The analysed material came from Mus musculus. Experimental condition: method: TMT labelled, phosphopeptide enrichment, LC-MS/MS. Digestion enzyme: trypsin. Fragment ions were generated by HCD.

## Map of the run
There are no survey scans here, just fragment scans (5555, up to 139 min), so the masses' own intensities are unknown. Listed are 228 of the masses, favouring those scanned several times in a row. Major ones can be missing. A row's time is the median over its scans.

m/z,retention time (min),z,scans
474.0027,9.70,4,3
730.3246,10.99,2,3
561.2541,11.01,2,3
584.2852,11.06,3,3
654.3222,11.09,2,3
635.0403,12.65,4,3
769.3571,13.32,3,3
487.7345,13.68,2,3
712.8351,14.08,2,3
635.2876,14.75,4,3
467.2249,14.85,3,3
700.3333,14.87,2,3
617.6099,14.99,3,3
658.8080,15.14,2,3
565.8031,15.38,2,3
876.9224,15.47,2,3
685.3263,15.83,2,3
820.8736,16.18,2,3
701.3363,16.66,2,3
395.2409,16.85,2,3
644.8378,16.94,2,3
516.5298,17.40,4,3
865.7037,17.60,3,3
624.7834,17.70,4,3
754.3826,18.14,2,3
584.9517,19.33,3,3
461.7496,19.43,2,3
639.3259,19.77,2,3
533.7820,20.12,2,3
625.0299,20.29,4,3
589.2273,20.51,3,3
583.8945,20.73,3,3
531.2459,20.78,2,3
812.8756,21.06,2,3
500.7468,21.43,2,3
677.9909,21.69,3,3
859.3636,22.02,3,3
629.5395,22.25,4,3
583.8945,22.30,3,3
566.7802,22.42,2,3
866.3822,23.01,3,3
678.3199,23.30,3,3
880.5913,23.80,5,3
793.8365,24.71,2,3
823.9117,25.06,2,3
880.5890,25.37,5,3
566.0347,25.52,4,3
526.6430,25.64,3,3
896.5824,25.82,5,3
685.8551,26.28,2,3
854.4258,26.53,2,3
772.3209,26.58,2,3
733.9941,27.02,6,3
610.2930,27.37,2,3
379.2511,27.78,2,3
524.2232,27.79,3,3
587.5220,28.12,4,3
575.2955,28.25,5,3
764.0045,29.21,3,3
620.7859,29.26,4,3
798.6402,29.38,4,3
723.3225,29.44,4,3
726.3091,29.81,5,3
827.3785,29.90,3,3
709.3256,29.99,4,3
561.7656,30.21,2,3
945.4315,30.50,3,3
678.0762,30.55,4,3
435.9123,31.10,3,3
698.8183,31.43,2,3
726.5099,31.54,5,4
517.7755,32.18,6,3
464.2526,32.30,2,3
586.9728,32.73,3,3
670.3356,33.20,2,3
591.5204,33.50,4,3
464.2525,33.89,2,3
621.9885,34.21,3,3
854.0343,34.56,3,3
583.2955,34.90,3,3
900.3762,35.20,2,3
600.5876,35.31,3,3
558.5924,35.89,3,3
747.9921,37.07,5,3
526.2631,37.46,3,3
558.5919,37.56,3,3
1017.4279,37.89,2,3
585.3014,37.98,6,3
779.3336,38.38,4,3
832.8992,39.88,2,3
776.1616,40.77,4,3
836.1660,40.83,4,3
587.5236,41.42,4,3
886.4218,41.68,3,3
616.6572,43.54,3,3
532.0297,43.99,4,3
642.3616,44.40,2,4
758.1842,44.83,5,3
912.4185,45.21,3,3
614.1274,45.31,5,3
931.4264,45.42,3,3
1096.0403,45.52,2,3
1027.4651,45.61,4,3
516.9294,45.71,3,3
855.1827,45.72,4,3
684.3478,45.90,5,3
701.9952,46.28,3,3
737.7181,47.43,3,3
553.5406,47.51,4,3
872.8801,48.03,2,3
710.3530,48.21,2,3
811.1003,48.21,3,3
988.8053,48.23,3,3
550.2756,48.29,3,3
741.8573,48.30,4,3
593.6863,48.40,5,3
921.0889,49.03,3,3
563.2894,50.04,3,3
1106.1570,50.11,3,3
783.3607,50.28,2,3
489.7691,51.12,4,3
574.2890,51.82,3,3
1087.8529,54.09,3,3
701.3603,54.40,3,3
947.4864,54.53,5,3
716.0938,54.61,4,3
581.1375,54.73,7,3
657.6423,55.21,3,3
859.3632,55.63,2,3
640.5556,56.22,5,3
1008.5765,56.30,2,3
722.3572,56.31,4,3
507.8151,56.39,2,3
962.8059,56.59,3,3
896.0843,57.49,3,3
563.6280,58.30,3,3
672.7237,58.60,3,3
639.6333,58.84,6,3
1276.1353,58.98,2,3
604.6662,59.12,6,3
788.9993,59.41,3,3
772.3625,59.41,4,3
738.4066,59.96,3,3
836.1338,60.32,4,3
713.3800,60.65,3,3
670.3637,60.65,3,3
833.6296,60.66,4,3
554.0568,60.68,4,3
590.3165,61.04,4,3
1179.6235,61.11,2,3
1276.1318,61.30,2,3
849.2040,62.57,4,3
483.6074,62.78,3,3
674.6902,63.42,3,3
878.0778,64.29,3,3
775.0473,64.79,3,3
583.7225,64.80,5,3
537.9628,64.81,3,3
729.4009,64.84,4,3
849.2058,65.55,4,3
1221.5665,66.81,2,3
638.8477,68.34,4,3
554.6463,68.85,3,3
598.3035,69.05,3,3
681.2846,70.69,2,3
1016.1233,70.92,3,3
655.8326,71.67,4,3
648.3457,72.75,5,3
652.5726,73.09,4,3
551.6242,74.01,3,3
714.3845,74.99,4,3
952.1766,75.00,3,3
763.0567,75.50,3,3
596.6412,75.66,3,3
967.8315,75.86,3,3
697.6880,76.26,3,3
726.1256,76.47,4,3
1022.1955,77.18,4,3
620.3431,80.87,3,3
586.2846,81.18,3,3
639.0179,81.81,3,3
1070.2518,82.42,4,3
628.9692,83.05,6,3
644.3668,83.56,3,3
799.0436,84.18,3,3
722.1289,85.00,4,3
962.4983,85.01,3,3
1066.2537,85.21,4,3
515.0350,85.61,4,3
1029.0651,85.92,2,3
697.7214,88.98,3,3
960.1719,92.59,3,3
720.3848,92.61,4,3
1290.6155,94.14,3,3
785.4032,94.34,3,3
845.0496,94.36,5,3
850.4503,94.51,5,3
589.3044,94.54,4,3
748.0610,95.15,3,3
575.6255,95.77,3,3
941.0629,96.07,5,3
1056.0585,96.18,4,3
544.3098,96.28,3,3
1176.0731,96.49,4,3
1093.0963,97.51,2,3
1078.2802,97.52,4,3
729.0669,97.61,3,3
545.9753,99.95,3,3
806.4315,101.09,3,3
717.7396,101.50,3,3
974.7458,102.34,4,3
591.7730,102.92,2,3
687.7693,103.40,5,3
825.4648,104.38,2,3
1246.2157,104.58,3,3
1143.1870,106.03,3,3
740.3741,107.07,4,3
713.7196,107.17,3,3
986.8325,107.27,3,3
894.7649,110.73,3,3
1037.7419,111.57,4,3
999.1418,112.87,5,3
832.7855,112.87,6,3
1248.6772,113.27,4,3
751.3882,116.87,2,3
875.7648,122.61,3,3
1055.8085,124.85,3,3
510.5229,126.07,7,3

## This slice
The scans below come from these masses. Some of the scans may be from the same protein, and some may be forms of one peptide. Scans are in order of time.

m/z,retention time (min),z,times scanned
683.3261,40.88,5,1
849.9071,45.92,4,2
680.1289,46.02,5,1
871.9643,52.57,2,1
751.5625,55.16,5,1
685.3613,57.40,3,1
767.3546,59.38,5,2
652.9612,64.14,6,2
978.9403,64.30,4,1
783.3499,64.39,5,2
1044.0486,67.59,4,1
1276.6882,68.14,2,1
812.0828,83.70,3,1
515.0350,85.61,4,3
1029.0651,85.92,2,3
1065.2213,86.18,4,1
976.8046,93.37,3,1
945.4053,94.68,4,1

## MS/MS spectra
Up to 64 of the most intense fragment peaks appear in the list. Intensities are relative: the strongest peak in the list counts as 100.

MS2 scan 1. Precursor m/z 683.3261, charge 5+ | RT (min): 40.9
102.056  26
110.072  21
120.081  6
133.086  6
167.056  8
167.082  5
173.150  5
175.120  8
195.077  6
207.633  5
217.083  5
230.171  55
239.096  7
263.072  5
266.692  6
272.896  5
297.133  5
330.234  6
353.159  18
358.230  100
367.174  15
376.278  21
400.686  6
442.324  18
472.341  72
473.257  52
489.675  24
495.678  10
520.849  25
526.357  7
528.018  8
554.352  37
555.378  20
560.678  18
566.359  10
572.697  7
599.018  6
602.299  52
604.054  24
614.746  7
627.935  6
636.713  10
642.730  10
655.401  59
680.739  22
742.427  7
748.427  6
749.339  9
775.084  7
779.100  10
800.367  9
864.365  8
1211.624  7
Ions assigned: y1 = 376.278 | y4++ = 472.341 | y8+++ = 560.678 | y9+++ = 599.018 | y10+++ = 636.713 | b1 = 358.230 | b2 = 473.257 | b3 = 602.299 | b4 = 749.339 | b5 = 864.365 | y6-H3PO4++ = 555.378 | b5-CH4SO = 800.367 | a1 = 330.234 | internal-M[+15.9949]D = 263.072 | imm E = 102.056 | cleaved tag = 230.171
Hits:
1. [+229.1629]-QDEM[+15.9949]DES[+79.9663]DDDLDDK[+229.1629]PS[+79.9663]PIK[+229.1629]K[+229.1629] [very high, 99%]

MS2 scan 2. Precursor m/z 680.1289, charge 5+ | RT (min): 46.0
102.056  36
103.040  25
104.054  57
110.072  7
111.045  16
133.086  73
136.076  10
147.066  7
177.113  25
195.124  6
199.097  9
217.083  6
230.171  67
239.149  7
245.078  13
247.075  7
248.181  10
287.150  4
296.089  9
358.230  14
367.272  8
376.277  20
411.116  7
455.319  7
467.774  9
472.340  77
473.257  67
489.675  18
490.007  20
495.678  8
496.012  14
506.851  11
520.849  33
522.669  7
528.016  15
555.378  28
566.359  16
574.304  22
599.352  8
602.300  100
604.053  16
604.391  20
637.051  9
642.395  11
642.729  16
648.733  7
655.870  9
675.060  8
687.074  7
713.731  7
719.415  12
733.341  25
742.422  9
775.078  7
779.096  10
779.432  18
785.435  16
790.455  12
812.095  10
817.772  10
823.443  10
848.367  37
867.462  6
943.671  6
Compared with scan 1, this peptide measures about 15.99 Da lighter. The peaks in common include that scan's b1, b2, b3, y1 and y4++. Shifted by that mass: that scan's b4 to 733.341, b5 to 848.367.
Ions assigned: y1 = 376.277 | y2++ = 367.272 | y4 = 943.671 | y4++ = 472.340 | y11+++ = 675.060 | b1 = 358.230 | b2 = 473.257 | b3 = 602.300 | b4 = 733.341 | b5 = 848.367 | y5-H3PO4++ = 506.851 | y6-H3PO4++ = 555.378 | a3 = 574.304 | internal-DE-CO = 217.083 | internal-DE = 245.078 | internal-MD = 247.075 | internal-K[+229.1629]P = 455.319 | imm E = 102.056 | imm M = 104.054 | cleaved tag = 230.171
Hits:
1. [+229.1629]-QDEMDES[+79.9663]DDDLDDK[+229.1629]PS[+79.9663]PIK[+229.1629]K[+229.1629] [very high, 99%]

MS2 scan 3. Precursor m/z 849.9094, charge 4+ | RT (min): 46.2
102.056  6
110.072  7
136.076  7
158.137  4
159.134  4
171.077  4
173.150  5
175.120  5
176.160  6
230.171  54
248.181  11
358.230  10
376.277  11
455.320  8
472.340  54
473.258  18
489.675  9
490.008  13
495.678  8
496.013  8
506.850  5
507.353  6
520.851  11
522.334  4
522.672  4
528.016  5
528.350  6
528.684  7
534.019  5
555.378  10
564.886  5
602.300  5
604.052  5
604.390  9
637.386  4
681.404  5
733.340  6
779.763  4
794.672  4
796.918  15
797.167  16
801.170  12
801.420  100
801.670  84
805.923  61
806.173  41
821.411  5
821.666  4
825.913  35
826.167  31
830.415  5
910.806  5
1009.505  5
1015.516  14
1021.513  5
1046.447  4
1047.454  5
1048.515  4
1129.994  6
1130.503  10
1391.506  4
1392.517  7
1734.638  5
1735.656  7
Same neutral mass as scan 2, in a different charge state and at about the same time. The peaks in common include scan 2's b1, b2, b3, b4, y1 and y4++.
Ions assigned: y1 = 376.277 | y4++ = 472.340 | y7+++ = 522.334 | b1 = 358.230 | b2 = 473.258 | b3 = 602.300 | b4 = 733.340 | y5-H3PO4++ = 506.850 | y6-H3PO4++ = 555.378 | b10-H3PO4 = 1391.506 | imm E = 102.056 | cleaved tag = 230.171 | y5-H3PO4++ isotope = 507.353 | y7+++ isotope = 522.672 | b10-H3PO4 isotope = 1392.517
Hits:
1. [+229.1629]-QDEMDES[+79.9663]DDDLDDK[+229.1629]PS[+79.9663]PIK[+229.1629]K[+229.1629] [very high, 99%]

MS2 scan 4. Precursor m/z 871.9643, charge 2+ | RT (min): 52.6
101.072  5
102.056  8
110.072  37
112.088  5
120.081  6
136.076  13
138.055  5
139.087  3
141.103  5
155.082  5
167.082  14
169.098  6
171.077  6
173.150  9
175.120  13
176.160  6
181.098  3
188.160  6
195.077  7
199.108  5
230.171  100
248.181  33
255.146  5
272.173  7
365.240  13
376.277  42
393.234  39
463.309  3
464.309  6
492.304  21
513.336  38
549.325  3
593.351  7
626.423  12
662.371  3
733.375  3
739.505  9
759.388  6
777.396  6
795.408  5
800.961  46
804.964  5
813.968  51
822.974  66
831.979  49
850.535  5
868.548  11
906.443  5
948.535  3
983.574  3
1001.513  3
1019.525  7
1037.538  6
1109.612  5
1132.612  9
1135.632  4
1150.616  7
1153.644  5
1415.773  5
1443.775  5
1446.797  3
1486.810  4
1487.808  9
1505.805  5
Ions assigned: y1 = 376.277 | y2 = 513.336 | y3 = 626.423 | y4 = 739.505 | y5 = 868.548 | y6 = 983.574 | b1 = 393.234 | b2 = 492.304 | b3 = 593.351 | y5-H2O = 850.535 | y8-H3PO4 = 1153.644 | b4-H3PO4 = 662.371 | b5-H3PO4 = 777.396 | b6-H3PO4 = 906.443 | b7-H3PO4 = 1019.525 | b8-H3PO4 = 1132.612 | a1 = 365.240 | a2 = 464.309 | parent-H3PO4++ = 822.974 | imm E = 102.056 | imm H = 110.072 | imm Y = 136.076 | cleaved tag = 230.171
Hits:
1. [+229.1629]-YVTS[+79.9663]DELLHK[+229.1629] [very high, 98%]

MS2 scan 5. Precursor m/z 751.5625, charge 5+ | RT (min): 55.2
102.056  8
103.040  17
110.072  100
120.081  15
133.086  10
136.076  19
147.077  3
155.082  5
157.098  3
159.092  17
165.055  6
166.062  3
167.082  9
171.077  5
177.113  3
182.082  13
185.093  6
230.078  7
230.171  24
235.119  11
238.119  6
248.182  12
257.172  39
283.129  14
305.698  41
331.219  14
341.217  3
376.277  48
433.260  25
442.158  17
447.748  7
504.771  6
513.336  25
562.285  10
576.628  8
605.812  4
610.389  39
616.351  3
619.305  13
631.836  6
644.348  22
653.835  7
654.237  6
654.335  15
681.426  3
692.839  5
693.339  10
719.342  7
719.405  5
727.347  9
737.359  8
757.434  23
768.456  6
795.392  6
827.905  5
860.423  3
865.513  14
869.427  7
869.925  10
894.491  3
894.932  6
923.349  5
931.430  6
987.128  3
Ions assigned: y1 = 376.277 | y2 = 513.336 | y2++ = 257.172 | y3 = 610.389 | y3++ = 305.698 | y4 = 681.426 | y4++ = 341.217 | y5 = 768.456 | y6 = 865.513 | y6++ = 433.260 | y10++ = 653.835 | b1 = 331.219 | b4 = 644.348 | b5 = 757.434 | b6 = 894.491 | b6++ = 447.748 | b7++ = 504.771 | b8++ = 562.285 | b9++ = 619.305 | b10++ = 692.839 | b11-H3PO4++ = 727.347 | a4 = 616.351 | internal-PS-CO = 157.098 | internal-PS-H2O = 167.082 | internal-PS = 185.093 | internal-ND = 230.078 | internal-HP = 235.119 | internal-PNDD = 442.158 | imm E = 102.056 | imm H = 110.072 | imm F = 120.081 | cleaved tag = 230.171 | y10++ isotope = 654.335 | b10++ isotope = 693.339
Hits:
1. [+229.1629]-TPSELHNDNFS[+79.9663]LSTIAEGSHPNDDPSAPHK[+229.1629] as its M+1 isotope [low, 60%]
2. [+229.1629]-TPSELHNDNFSLSTIAEGS[+79.9663]HPNDDPSAPHK[+229.1629] as its M+1 isotope [very low, 15%]
3. [+229.1629]-TPSELHNDNFSLS[+79.9663]TIAEGSHPNDDPSAPHK[+229.1629] as its M+1 isotope [very low, 10%]
4. [+229.1629]-TPSELHNDNFSLST[+79.9663]IAEGSHPNDDPSAPHK[+229.1629] as its M+1 isotope [very low, 10%]

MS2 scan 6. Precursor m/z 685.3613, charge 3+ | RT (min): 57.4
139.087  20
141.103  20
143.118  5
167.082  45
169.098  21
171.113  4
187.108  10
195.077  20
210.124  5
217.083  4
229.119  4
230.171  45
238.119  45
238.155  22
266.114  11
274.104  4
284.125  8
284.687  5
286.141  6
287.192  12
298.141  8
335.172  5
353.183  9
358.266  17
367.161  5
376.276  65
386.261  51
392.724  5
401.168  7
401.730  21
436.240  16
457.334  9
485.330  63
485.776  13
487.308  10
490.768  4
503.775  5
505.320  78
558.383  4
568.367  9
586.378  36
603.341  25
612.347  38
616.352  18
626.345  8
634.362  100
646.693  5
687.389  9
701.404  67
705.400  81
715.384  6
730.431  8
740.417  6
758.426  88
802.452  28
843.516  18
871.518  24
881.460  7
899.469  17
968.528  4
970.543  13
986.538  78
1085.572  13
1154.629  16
Ions assigned: none
Hits: unknown

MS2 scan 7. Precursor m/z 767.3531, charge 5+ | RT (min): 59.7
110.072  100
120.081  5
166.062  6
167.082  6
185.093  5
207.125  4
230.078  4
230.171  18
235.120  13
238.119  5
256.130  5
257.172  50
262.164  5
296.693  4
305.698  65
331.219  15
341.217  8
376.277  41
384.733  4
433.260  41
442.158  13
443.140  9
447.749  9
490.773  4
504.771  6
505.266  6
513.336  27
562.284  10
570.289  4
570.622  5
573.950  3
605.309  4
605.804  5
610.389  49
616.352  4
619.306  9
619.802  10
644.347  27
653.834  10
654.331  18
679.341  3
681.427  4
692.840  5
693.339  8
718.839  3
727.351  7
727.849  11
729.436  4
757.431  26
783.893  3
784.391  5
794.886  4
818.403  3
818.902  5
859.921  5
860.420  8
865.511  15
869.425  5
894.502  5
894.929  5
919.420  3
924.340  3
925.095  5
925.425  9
Ions assigned: y1 = 376.277 | y2 = 513.336 | y2++ = 257.172 | y3 = 610.389 | y3++ = 305.698 | y4 = 681.427 | y4++ = 341.217 | y5++ = 384.733 | y6 = 865.511 | y6++ = 433.260 | y7++ = 490.773 | y9++ = 605.309 | y10++ = 653.834 | b1 = 331.219 | b4 = 644.347 | b5 = 757.431 | b6++ = 447.749 | b7++ = 504.771 | b8++ = 562.284 | b9++ = 619.306 | b10++ = 692.840 | b11-H3PO4++ = 727.351 | b12-H3PO4++ = 783.893 | a4 = 616.352 | a5 = 729.436 | internal-PS-H2O = 167.082 | internal-PS = 185.093 | internal-HP-CO = 207.125 | internal-ND = 230.078 | internal-HP = 235.120 | internal-PSA-H2O = 238.119 | internal-PSA = 256.130 | internal-PNDD = 442.158 | imm H = 110.072 | imm F = 120.081 | cleaved tag = 230.171 | b10++ isotope = 693.339 | b11-H3PO4++ isotope = 727.849 | b12-H3PO4++ isotope = 784.391
Hits:
1. [+229.1629]-TPSELHNDNFS[+79.9663]LSTIAEGS[+79.9663]HPNDDPSAPHK[+229.1629] [low, 45%]
2. [+229.1629]-TPSELHNDNFS[+79.9663]LST[+79.9663]IAEGSHPNDDPSAPHK[+229.1629] [very low, 25%]
3. [+229.1629]-TPSELHNDNFS[+79.9663]LS[+79.9663]TIAEGSHPNDDPSAPHK[+229.1629] [very low, 25%]

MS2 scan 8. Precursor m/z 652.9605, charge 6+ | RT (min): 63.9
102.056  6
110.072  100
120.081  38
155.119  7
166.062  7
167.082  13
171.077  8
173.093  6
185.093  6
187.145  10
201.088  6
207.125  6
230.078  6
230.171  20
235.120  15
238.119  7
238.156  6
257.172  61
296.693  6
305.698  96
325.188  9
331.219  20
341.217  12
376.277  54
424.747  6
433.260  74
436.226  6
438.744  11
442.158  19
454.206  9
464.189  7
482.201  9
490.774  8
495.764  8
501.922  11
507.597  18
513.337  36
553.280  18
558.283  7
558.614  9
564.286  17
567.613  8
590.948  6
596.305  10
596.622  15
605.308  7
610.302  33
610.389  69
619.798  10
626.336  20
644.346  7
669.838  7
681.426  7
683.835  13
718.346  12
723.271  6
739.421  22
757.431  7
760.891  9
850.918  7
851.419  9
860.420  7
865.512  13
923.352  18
Ions assigned: none
Hits: unassigned

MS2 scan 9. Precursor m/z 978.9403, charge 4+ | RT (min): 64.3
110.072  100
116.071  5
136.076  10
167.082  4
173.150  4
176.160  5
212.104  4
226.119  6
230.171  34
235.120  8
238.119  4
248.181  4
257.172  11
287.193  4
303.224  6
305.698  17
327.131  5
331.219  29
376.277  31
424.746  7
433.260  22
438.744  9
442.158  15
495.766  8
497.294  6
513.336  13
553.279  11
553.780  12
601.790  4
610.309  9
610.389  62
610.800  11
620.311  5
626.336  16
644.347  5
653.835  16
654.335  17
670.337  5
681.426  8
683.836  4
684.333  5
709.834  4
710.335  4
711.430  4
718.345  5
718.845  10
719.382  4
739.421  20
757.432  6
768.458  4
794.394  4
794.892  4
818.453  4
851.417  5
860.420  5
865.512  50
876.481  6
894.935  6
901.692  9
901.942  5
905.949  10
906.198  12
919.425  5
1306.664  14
Ions assigned: y1 = 376.277 | y2 = 513.336 | y2++ = 257.172 | y3 = 610.389 | y3++ = 305.698 | y4 = 681.426 | y5 = 768.458 | y6 = 865.512 | y6++ = 433.260 | y10 = 1306.664 | y10++ = 653.835 | y13++ = 794.394 | b1 = 331.219 | y6-NH3++ = 424.746 | b3-H3PO4 = 497.294 | b4-H3PO4 = 626.336 | b5-H3PO4 = 739.421 | b6-H3PO4 = 876.481 | b6-H3PO4++ = 438.744 | b7-H3PO4++ = 495.766 | b8-H3PO4++ = 553.279 | b10-H3PO4++ = 683.836 | a1 = 303.224 | internal-PN = 212.104 | internal-HP = 235.120 | internal-PND = 327.131 | internal-PNDD = 442.158 | imm H = 110.072 | cleaved tag = 230.171 | b8-H3PO4++ isotope = 553.780 | y10++ isotope = 654.335 | b10-H3PO4++ isotope = 684.333 | y13++ isotope = 794.892
Hits:
1. [+229.1629]-TPS[+79.9663]ELHNDNFSLS[+79.9663]T[+79.9663]IAEGSHPNDDPSAPHK[+229.1629] [very low, 30%]
2. [+229.1629]-TPS[+79.9663]ELHNDNFS[+79.9663]LS[+79.9663]TIAEGSHPNDDPSAPHK[+229.1629] [very low, 30%]
3. [+229.1629]-TPS[+79.9663]ELHNDNFS[+79.9663]LST[+79.9663]IAEGSHPNDDPSAPHK[+229.1629] [very low, 20%]
4. [+229.1629]-TPS[+79.9663]ELHNDNFSLS[+79.9663]TIAEGS[+79.9663]HPNDDPSAPHK[+229.1629] [very low, 5%]

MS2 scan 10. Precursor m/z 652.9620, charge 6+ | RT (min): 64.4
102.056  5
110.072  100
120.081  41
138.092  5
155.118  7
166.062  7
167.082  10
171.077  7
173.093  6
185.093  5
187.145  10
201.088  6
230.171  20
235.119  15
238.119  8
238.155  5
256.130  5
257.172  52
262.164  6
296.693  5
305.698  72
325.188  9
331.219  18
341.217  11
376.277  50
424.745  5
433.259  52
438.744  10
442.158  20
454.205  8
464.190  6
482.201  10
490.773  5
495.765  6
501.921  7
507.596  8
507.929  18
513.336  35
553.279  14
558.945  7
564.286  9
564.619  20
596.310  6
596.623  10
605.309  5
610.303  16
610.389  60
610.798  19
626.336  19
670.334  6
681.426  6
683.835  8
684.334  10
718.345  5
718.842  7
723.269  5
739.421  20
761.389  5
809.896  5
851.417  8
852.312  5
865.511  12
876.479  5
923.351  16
Ions assigned: y1 = 376.277 | y2 = 513.336 | y2++ = 257.172 | y3 = 610.389 | y3++ = 305.698 | y4 = 681.426 | y4++ = 341.217 | y6 = 865.511 | y6++ = 433.259 | y7++ = 490.773 | y9++ = 605.309 | b1 = 331.219 | y6-NH3++ = 424.745 | b4-H3PO4 = 626.336 | b5-H3PO4 = 739.421 | b6-H3PO4 = 876.479 | b6-H3PO4++ = 438.744 | b7-H3PO4++ = 495.765 | b8-H3PO4++ = 553.279 | b9-H3PO4++ = 610.303 | b10-H3PO4++ = 683.835 | internal-PS-H2O = 167.082 | internal-AE-CO = 173.093 | internal-PS = 185.093 | internal-AE = 201.088 | internal-HP = 235.119 | internal-PSA-H2O = 238.119 | internal-PSA = 256.130 | internal-PNDD = 442.158 | internal-HPND = 464.190 | imm E = 102.056 | imm H = 110.072 | imm F = 120.081 | cleaved tag = 230.171 | b10-H3PO4++ isotope = 684.334
Hits:
1. [+229.1629]-TPS[+79.9663]ELHNDNFSLS[+79.9663]TIAEGS[+79.9663]HPNDDPSAPHK[+229.1629] [very low, 20%]
2. [+229.1629]-TPS[+79.9663]ELHNDNFS[+79.9663]LS[+79.9663]TIAEGSHPNDDPSAPHK[+229.1629] [very low, 15%]
3. [+229.1629]-TPS[+79.9663]ELHNDNFSLS[+79.9663]T[+79.9663]IAEGSHPNDDPSAPHK[+229.1629] [very low, 15%]
4. [+229.1629]-TPS[+79.9663]ELHNDNFS[+79.9663]LSTIAEGS[+79.9663]HPNDDPSAPHK[+229.1629] [very low, 15%]

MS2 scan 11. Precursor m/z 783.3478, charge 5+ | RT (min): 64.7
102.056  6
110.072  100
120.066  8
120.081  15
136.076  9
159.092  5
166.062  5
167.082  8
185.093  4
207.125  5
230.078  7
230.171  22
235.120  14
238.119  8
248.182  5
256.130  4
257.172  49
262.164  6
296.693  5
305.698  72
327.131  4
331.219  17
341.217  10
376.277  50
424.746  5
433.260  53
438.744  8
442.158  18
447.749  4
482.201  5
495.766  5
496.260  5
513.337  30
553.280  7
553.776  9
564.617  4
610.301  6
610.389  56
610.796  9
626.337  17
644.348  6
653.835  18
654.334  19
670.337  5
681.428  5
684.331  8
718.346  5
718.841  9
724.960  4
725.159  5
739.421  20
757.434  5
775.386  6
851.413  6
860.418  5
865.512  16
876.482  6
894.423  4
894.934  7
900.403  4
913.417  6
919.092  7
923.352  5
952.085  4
Ions assigned: y1 = 376.277 | y2 = 513.337 | y2++ = 257.172 | y3 = 610.389 | y3++ = 305.698 | y4 = 681.428 | y4++ = 341.217 | y6 = 865.512 | y6++ = 433.260 | y10++ = 653.835 | b1 = 331.219 | y6-NH3++ = 424.746 | b4-H3PO4 = 626.337 | b5-H3PO4 = 739.421 | b6-H3PO4 = 876.482 | b6-H3PO4++ = 438.744 | b7-H3PO4++ = 495.766 | b8-H3PO4++ = 553.280 | b9-H3PO4++ = 610.301 | internal-PS-H2O = 167.082 | internal-PS = 185.093 | internal-HP-CO = 207.125 | internal-ND = 230.078 | internal-HP = 235.120 | internal-PSA-H2O = 238.119 | internal-PSA = 256.130 | internal-PND = 327.131 | internal-PNDD = 442.158 | imm E = 102.056 | imm H = 110.072 | imm F = 120.081 | cleaved tag = 230.171 | y10++ isotope = 654.334
Hits:
1. [+229.1629]-TPS[+79.9663]ELHNDNFS[+79.9663]LS[+79.9663]TIAEGSHPNDDPSAPHK[+229.1629] [very low, 25%]
2. [+229.1629]-TPS[+79.9663]ELHNDNFS[+79.9663]LST[+79.9663]IAEGSHPNDDPSAPHK[+229.1629] [very low, 15%]
3. [+229.1629]-TPS[+79.9663]ELHNDNFSLS[+79.9663]T[+79.9663]IAEGSHPNDDPSAPHK[+229.1629] [very low, 15%]
4. [+229.1629]-TPS[+79.9663]ELHNDNFS[+79.9663]LSTIAEGS[+79.9663]HPNDDPSAPHK[+229.1629] [very low, 10%]

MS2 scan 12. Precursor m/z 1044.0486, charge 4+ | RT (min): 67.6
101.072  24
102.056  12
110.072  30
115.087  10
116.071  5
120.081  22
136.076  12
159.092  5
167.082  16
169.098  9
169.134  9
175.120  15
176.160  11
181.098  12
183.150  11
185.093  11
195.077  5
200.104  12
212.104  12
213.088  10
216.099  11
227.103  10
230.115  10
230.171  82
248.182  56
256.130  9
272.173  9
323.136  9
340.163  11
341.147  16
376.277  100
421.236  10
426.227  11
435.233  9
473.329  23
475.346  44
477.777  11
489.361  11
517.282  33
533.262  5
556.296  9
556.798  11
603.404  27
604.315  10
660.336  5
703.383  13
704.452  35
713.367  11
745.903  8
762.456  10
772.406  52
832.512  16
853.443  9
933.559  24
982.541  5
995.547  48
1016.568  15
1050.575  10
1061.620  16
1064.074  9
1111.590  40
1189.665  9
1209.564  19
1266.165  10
Ions assigned: y1 = 376.277 | y2 = 475.346 | y3 = 603.404 | y4 = 704.452 | y5 = 832.512 | y6 = 933.559 | y7 = 1061.620 | b3 = 517.282 | b4 = 604.315 | b5 = 703.383 | b9 = 1209.564 | b6-H3PO4 = 772.406 | b8-H3PO4 = 982.541 | b9-H3PO4 = 1111.590 | b16-H3PO4++ = 1064.074 | internal-PS-H2O = 167.082 | internal-PS = 185.093 | internal-AQ = 200.104 | internal-QT-H2O = 212.104 | internal-ASG = 216.099 | internal-EP = 227.103 | internal-QT = 230.115 | internal-PSA = 256.130 | imm Q = 101.072 | imm E = 102.056 | imm F = 120.081 | cleaved tag = 230.171
Hits:
1. [+229.1629]-TADSVS[+79.9663]PLEPPTK[+229.1629]DTFPSAFASGAAQQTQTQVK[+229.1629] [high, 90%]

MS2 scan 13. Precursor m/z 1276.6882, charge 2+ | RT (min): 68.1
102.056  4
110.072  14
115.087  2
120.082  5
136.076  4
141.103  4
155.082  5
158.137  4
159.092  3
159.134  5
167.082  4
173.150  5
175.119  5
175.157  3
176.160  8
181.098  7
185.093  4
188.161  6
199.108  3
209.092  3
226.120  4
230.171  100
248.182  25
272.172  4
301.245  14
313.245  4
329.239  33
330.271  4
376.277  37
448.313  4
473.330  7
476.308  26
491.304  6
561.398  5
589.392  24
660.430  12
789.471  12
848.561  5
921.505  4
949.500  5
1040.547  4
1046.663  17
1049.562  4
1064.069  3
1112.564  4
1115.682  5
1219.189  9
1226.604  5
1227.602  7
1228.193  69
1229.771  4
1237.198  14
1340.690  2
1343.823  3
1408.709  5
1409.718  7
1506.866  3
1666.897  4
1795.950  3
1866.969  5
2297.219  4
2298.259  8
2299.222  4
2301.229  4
Ions assigned: y1 = 376.277 | y2 = 491.304 | y3 = 848.561 | y5 = 1046.663 | b1 = 329.239 | b2 = 476.308 | b3 = 589.392 | b4 = 660.430 | b5 = 789.471 | b6 = 949.500 | b7 = 1112.564 | b8 = 1226.604 | y6-H3PO4 = 1115.682 | b10-H3PO4 = 1408.709 | a1 = 301.245 | a2 = 448.313 | a3 = 561.398 | a6 = 921.505 | imm E = 102.056 | imm F = 120.082 | imm Y = 136.076 | cleaved tag = 230.171 | b8 isotope = 1227.602 | b10-H3PO4 isotope = 1409.718
Hits:
1. [+229.1629]-VFLAEC[+57.0215]YNLS[+79.9663]PTK[+229.1629]DK[+229.1629] [very high, 99%]

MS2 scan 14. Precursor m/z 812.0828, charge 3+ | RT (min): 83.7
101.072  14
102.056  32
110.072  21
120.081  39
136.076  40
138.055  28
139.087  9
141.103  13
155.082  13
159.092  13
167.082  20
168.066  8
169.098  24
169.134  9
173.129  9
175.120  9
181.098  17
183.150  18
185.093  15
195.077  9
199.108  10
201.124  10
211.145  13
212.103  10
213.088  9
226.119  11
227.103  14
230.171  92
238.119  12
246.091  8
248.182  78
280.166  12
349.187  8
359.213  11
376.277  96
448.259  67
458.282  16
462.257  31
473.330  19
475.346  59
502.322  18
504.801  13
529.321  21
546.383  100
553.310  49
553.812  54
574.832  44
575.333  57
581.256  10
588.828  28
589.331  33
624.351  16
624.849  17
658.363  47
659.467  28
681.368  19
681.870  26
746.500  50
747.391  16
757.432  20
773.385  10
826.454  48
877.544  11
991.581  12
Ions assigned: y1 = 376.277 | y2 = 475.346 | y3 = 546.383 | y4 = 659.467 | y5 = 746.500 | y6 = 877.544 | y7 = 991.581 | b1 = 359.213 | b2 = 458.282 | b3 = 529.321 | b4 = 658.363 | b5 = 757.432 | y12-NH3++ = 747.391 | b6-H3PO4 = 826.454 | imm E = 102.056 | cleaved tag = 230.171
Hits:
1. [+229.1629]-EVAEVS[+79.9663]PLS[+79.9663]AANMSIAVK[+229.1629] [very high, 99%]

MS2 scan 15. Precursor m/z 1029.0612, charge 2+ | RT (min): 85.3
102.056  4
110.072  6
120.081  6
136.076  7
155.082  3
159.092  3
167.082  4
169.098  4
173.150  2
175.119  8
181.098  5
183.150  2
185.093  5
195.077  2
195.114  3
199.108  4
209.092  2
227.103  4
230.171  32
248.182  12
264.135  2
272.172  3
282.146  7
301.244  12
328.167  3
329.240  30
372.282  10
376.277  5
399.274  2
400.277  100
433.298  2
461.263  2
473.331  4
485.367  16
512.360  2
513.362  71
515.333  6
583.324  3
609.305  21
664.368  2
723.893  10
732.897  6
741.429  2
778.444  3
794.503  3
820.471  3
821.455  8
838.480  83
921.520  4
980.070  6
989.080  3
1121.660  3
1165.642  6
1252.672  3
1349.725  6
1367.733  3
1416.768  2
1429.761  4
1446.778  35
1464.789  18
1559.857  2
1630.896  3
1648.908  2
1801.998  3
Ions assigned: y1 = 175.119 | y4 = 515.333 | y6 = 741.429 | y7 = 838.480 | b1 = 329.240 | b2 = 400.277 | b3 = 513.362 | b6 = 794.503 | y7-H2O = 820.471 | y7-NH3 = 821.455 | y8-H3PO4 = 921.520 | y8-H3PO4++ = 461.263 | y10-H3PO4 = 1165.642 | y10-H3PO4++ = 583.324 | y11-H3PO4 = 1252.672 | y12-H3PO4 = 1349.725 | y13-H3PO4 = 1446.778 | y13-H3PO4++ = 723.893 | y14-H3PO4 = 1559.857 | y15-H3PO4 = 1630.896 | b9-H3PO4 = 1121.660 | a1 = 301.244 | a2 = 372.282 | a3 = 485.367 | parent-H3PO4++ = 980.070 | internal-PS-H2O = 167.082 | internal-PS = 185.093 | internal-PP = 195.114 | internal-PE-CO = 199.108 | internal-PE-H2O = 209.092 | internal-PE = 227.103 | internal-PPS-H2O = 264.135 | internal-PPS = 282.146 | internal-PPELNL = 664.368 | imm E = 102.056 | imm F = 120.081 | cleaved tag = 230.171
Hits:
1. [+229.1629]-VAIPPSPFT[+79.9663]PPELNLR [very high, 99%]

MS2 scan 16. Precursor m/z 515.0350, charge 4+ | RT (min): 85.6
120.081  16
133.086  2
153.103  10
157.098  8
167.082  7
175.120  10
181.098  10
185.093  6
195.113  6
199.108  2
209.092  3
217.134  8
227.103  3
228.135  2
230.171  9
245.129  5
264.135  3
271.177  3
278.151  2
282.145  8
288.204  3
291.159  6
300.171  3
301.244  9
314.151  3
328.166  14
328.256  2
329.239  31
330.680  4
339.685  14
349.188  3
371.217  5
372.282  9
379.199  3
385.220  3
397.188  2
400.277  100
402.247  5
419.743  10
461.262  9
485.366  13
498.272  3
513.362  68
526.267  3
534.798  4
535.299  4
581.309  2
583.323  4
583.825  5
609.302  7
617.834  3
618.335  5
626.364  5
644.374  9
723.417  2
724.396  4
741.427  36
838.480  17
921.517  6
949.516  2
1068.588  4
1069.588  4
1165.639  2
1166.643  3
Same neutral mass as scan 15, in a different charge state and at about the same time. Shared peaks include that scan's b1, b2, b3, y1, y6 and y7.
Ions assigned: y1 = 175.120 | y2 = 288.204 | y3 = 402.247 | y5 = 644.374 | y6 = 741.427 | y6++ = 371.217 | y7 = 838.480 | y7++ = 419.743 | b1 = 329.239 | b2 = 400.277 | b3 = 513.362 | y2-NH3 = 271.177 | y3-NH3 = 385.220 | y5-H2O = 626.364 | y6-H2O = 723.417 | y6-NH3 = 724.396 | y8-H3PO4 = 921.517 | y8-H3PO4++ = 461.262 | y9-H3PO4 = 1068.588 | y9-H3PO4++ = 534.798 | y10-H3PO4 = 1165.639 | y10-H3PO4++ = 583.323 | a1 = 301.244 | a2 = 372.282 | a3 = 485.366 | internal-PS-CO = 157.098 | internal-PS-H2O = 167.082 | internal-PS = 185.093 | internal-PP = 195.113 | internal-PE-CO = 199.108 | internal-PE-H2O = 209.092 | internal-PF-CO = 217.134 | internal-PE = 227.103 | internal-LN = 228.135 | internal-PF = 245.129 | internal-PPS-H2O = 264.135 | internal-PPS = 282.145 | internal-PPSP = 379.199 | internal-PPSPF = 526.267 | imm F = 120.081 | cleaved tag = 230.171 | y9-H3PO4++ isotope = 535.299 | y9-H3PO4 isotope = 1069.588 | y10-H3PO4 isotope = 1166.643
Hits:
1. [+229.1629]-VAIPPSPFT[+79.9663]PPELNLR [very high, 99%]

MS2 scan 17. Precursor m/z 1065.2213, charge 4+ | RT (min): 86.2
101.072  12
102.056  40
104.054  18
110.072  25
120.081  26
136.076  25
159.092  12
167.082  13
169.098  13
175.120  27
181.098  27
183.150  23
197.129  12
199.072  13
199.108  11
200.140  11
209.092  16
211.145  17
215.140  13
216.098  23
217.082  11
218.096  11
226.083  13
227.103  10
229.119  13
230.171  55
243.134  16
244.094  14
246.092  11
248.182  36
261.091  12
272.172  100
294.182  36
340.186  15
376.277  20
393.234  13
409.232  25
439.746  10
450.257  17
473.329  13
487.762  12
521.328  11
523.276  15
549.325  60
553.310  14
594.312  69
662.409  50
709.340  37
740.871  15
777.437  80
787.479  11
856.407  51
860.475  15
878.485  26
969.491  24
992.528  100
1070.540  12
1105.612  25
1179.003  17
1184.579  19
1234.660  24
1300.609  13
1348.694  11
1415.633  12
Ions assigned: y1 = 175.120 | y2 = 272.172 | y3 = 409.232 | y4 = 523.276 | y5 = 594.312 | y6 = 709.340 | y7 = 856.407 | y8 = 969.491 | y9 = 1070.540 | y10 = 1184.579 | b1 = 393.234 | b2 = 450.257 | b3 = 549.325 | b4 = 662.409 | b5 = 777.437 | b6 = 878.485 | b7 = 992.528 | b8 = 1105.612 | b9 = 1234.660 | b10 = 1348.694 | b6-H2O = 860.475 | a3 = 521.328 | internal-PL-CO = 183.150 | internal-TL-H2O = 197.129 | internal-DT-H2O = 199.072 | internal-PL = 211.145 | internal-TL = 215.140 | internal-TN = 216.098 | internal-DT = 217.082 | internal-NM-CO = 218.096 | internal-EN-H2O = 226.083 | internal-LD = 229.119 | internal-IE = 243.134 | internal-EN = 244.094 | internal-NM = 246.092 | internal-ME = 261.091 | internal-PLE = 340.186 | imm Q = 101.072 | imm E = 102.056 | imm M = 104.054 | imm H = 110.072 | imm F = 120.081 | imm Y = 136.076 | cleaved tag = 230.171
Hits:
1. [+229.1629]-YGVLDTNIENMELT[+79.9663]PLEQDDEDDDNTLFDANHPR [very high, 99%]

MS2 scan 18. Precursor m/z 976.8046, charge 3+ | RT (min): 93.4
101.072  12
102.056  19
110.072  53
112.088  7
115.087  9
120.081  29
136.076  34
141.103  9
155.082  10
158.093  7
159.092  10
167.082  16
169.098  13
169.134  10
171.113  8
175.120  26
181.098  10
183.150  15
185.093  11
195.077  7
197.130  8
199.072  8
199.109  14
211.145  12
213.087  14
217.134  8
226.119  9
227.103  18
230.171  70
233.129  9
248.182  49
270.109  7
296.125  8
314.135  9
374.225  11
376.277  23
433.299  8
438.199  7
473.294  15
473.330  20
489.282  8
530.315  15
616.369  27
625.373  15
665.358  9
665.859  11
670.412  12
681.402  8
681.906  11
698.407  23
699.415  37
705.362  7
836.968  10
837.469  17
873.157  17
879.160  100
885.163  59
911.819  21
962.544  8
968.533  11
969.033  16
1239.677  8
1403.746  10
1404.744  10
Ions assigned: y1 = 175.120 | y4 = 489.282 | y6 = 699.415 | y11++ = 665.358 | b2 = 374.225 | b3 = 473.294 | b4 = 530.315 | b6 = 698.407 | y1-NH3 = 158.093 | y6-H2O = 681.402 | y9-H3PO4 = 962.544 | y11-H3PO4++ = 616.369 | a6 = 670.412 | imm E = 102.056 | imm R-NH3 = 112.088 | cleaved tag = 230.171 | y11++ isotope = 665.859
Hits:
1. [+229.1629]-GSVGPAPS[+79.9663]LS[+79.9663]ELDLRPPS[+79.9663]PINLSR [high, 85%]

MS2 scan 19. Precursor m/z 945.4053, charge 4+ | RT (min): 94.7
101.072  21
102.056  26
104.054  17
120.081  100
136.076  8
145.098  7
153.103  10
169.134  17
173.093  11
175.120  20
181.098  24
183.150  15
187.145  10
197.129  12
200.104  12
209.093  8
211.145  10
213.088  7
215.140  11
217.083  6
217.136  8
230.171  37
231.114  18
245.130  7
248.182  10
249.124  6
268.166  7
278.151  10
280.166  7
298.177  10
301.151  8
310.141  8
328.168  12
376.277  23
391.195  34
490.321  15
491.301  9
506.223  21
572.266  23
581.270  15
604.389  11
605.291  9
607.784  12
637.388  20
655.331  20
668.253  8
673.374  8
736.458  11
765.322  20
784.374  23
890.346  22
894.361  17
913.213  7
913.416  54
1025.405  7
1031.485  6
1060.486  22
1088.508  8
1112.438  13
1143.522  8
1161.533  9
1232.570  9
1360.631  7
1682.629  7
Ions assigned: y1 = 175.120 | y3 = 391.195 | y4 = 506.223 | y5 = 605.291 | y6 = 765.322 | y7 = 894.361 | y8 = 1025.405 | y9 = 1112.438 | y14 = 1682.629 | y15++ = 890.346 | b3 = 655.331 | b4 = 784.374 | b5 = 913.416 | b6 = 1060.486 | b7 = 1161.533 | b8 = 1232.570 | b9 = 1360.631 | b7-H2O = 1143.522 | internal-TA-CO = 145.098 | internal-TA = 173.093 | internal-IT-CO = 187.145 | internal-IT-H2O = 197.129 | internal-AQ = 200.104 | internal-PD = 213.088 | internal-IT = 215.140 | internal-SE = 217.083 | internal-MI-CO = 217.136 | internal-FT-H2O = 231.114 | internal-MI = 245.130 | internal-FT = 249.124 | internal-TAQ = 301.151 | internal-PPD = 310.141 | internal-PPDQDD = 668.253 | imm Q = 101.072 | imm E = 102.056 | imm M = 104.054 | imm F = 120.081 | imm Y = 136.076 | cleaved tag = 230.171
Hits:
1. [+229.1629]-YFDEEFTAQMITIT[+79.9663]PPDQDDSMEC[+57.0215]VDSER [moderate, 70%]
2. [+229.1629]-YFDEEFTAQMIT[+79.9663]ITPPDQDDSMEC[+57.0215]VDSER [very low, 25%]

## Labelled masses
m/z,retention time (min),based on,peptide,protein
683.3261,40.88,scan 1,[+229.1629]-QDEM[+15.9949]DES[+79.9663]DDDLDDK[+229.1629]PS[+79.9663]PIK[+229.1629]K[+229.1629],Asap1
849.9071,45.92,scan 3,[+229.1629]-QDEMDES[+79.9663]DDDLDDK[+229.1629]PS[+79.9663]PIK[+229.1629]K[+229.1629],Asap1
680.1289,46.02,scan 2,[+229.1629]-QDEMDES[+79.9663]DDDLDDK[+229.1629]PS[+79.9663]PIK[+229.1629]K[+229.1629],Asap1
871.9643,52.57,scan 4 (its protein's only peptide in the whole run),[+229.1629]-YVTS[+79.9663]DELLHK[+229.1629],Prickle2 (rests on one peptide)
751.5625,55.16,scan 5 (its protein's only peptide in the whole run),[+229.1629]-TPSELHNDNFS[+79.9663]LSTIAEGSHPNDDPSAPHK[+229.1629] as its M+1 isotope (site uncertain),Cspg5 (rests on one peptide)
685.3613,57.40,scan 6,unknown,-
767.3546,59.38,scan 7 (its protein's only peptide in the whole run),[+229.1629]-TPSELHNDNFS[+79.9663]LSTIAEGS[+79.9663]HPNDDPSAPHK[+229.1629] (site uncertain),Cspg5 (rests on one peptide)
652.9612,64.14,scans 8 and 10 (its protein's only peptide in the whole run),[+229.1629]-TPS[+79.9663]ELHNDNFSLS[+79.9663]TIAEGS[+79.9663]HPNDDPSAPHK[+229.1629] (only a guess),"Cspg5, if the peptide is right (rests on one peptide)"
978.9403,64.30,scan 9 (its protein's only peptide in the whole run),[+229.1629]-TPS[+79.9663]ELHNDNFSLS[+79.9663]T[+79.9663]IAEGSHPNDDPSAPHK[+229.1629] (site uncertain),Cspg5 (rests on one peptide)
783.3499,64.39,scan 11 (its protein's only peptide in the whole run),[+229.1629]-TPS[+79.9663]ELHNDNFS[+79.9663]LS[+79.9663]TIAEGSHPNDDPSAPHK[+229.1629] (only a guess),"Cspg5, if the peptide is right (rests on one peptide)"
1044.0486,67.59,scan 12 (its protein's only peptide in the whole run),[+229.1629]-TADSVS[+79.9663]PLEPPTK[+229.1629]DTFPSAFASGAAQQTQTQVK[+229.1629],Synrg (rests on one peptide)
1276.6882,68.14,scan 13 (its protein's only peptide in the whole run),[+229.1629]-VFLAEC[+57.0215]YNLS[+79.9663]PTK[+229.1629]DK[+229.1629],Ntrk3 (rests on one peptide)
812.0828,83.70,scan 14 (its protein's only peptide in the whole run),[+229.1629]-EVAEVS[+79.9663]PLS[+79.9663]AANMSIAVK[+229.1629],Cacna1a (rests on one peptide)
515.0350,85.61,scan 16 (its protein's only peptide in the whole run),[+229.1629]-VAIPPSPFT[+79.9663]PPELNLR,Fam217b (rests on one peptide)
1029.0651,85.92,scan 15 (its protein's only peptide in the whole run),[+229.1629]-VAIPPSPFT[+79.9663]PPELNLR,Fam217b (rests on one peptide)
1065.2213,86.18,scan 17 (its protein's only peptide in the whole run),[+229.1629]-YGVLDTNIENMELT[+79.9663]PLEQDDEDDDNTLFDANHPR,Fam174a (rests on one peptide)
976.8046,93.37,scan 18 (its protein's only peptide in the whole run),[+229.1629]-GSVGPAPS[+79.9663]LS[+79.9663]ELDLRPPS[+79.9663]PINLSR,Prrt3 (rests on one peptide)
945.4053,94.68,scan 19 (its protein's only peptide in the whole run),[+229.1629]-YFDEEFTAQMITIT[+79.9663]PPDQDDSMEC[+57.0215]VDSER (site uncertain),Akt1 (rests on one peptide)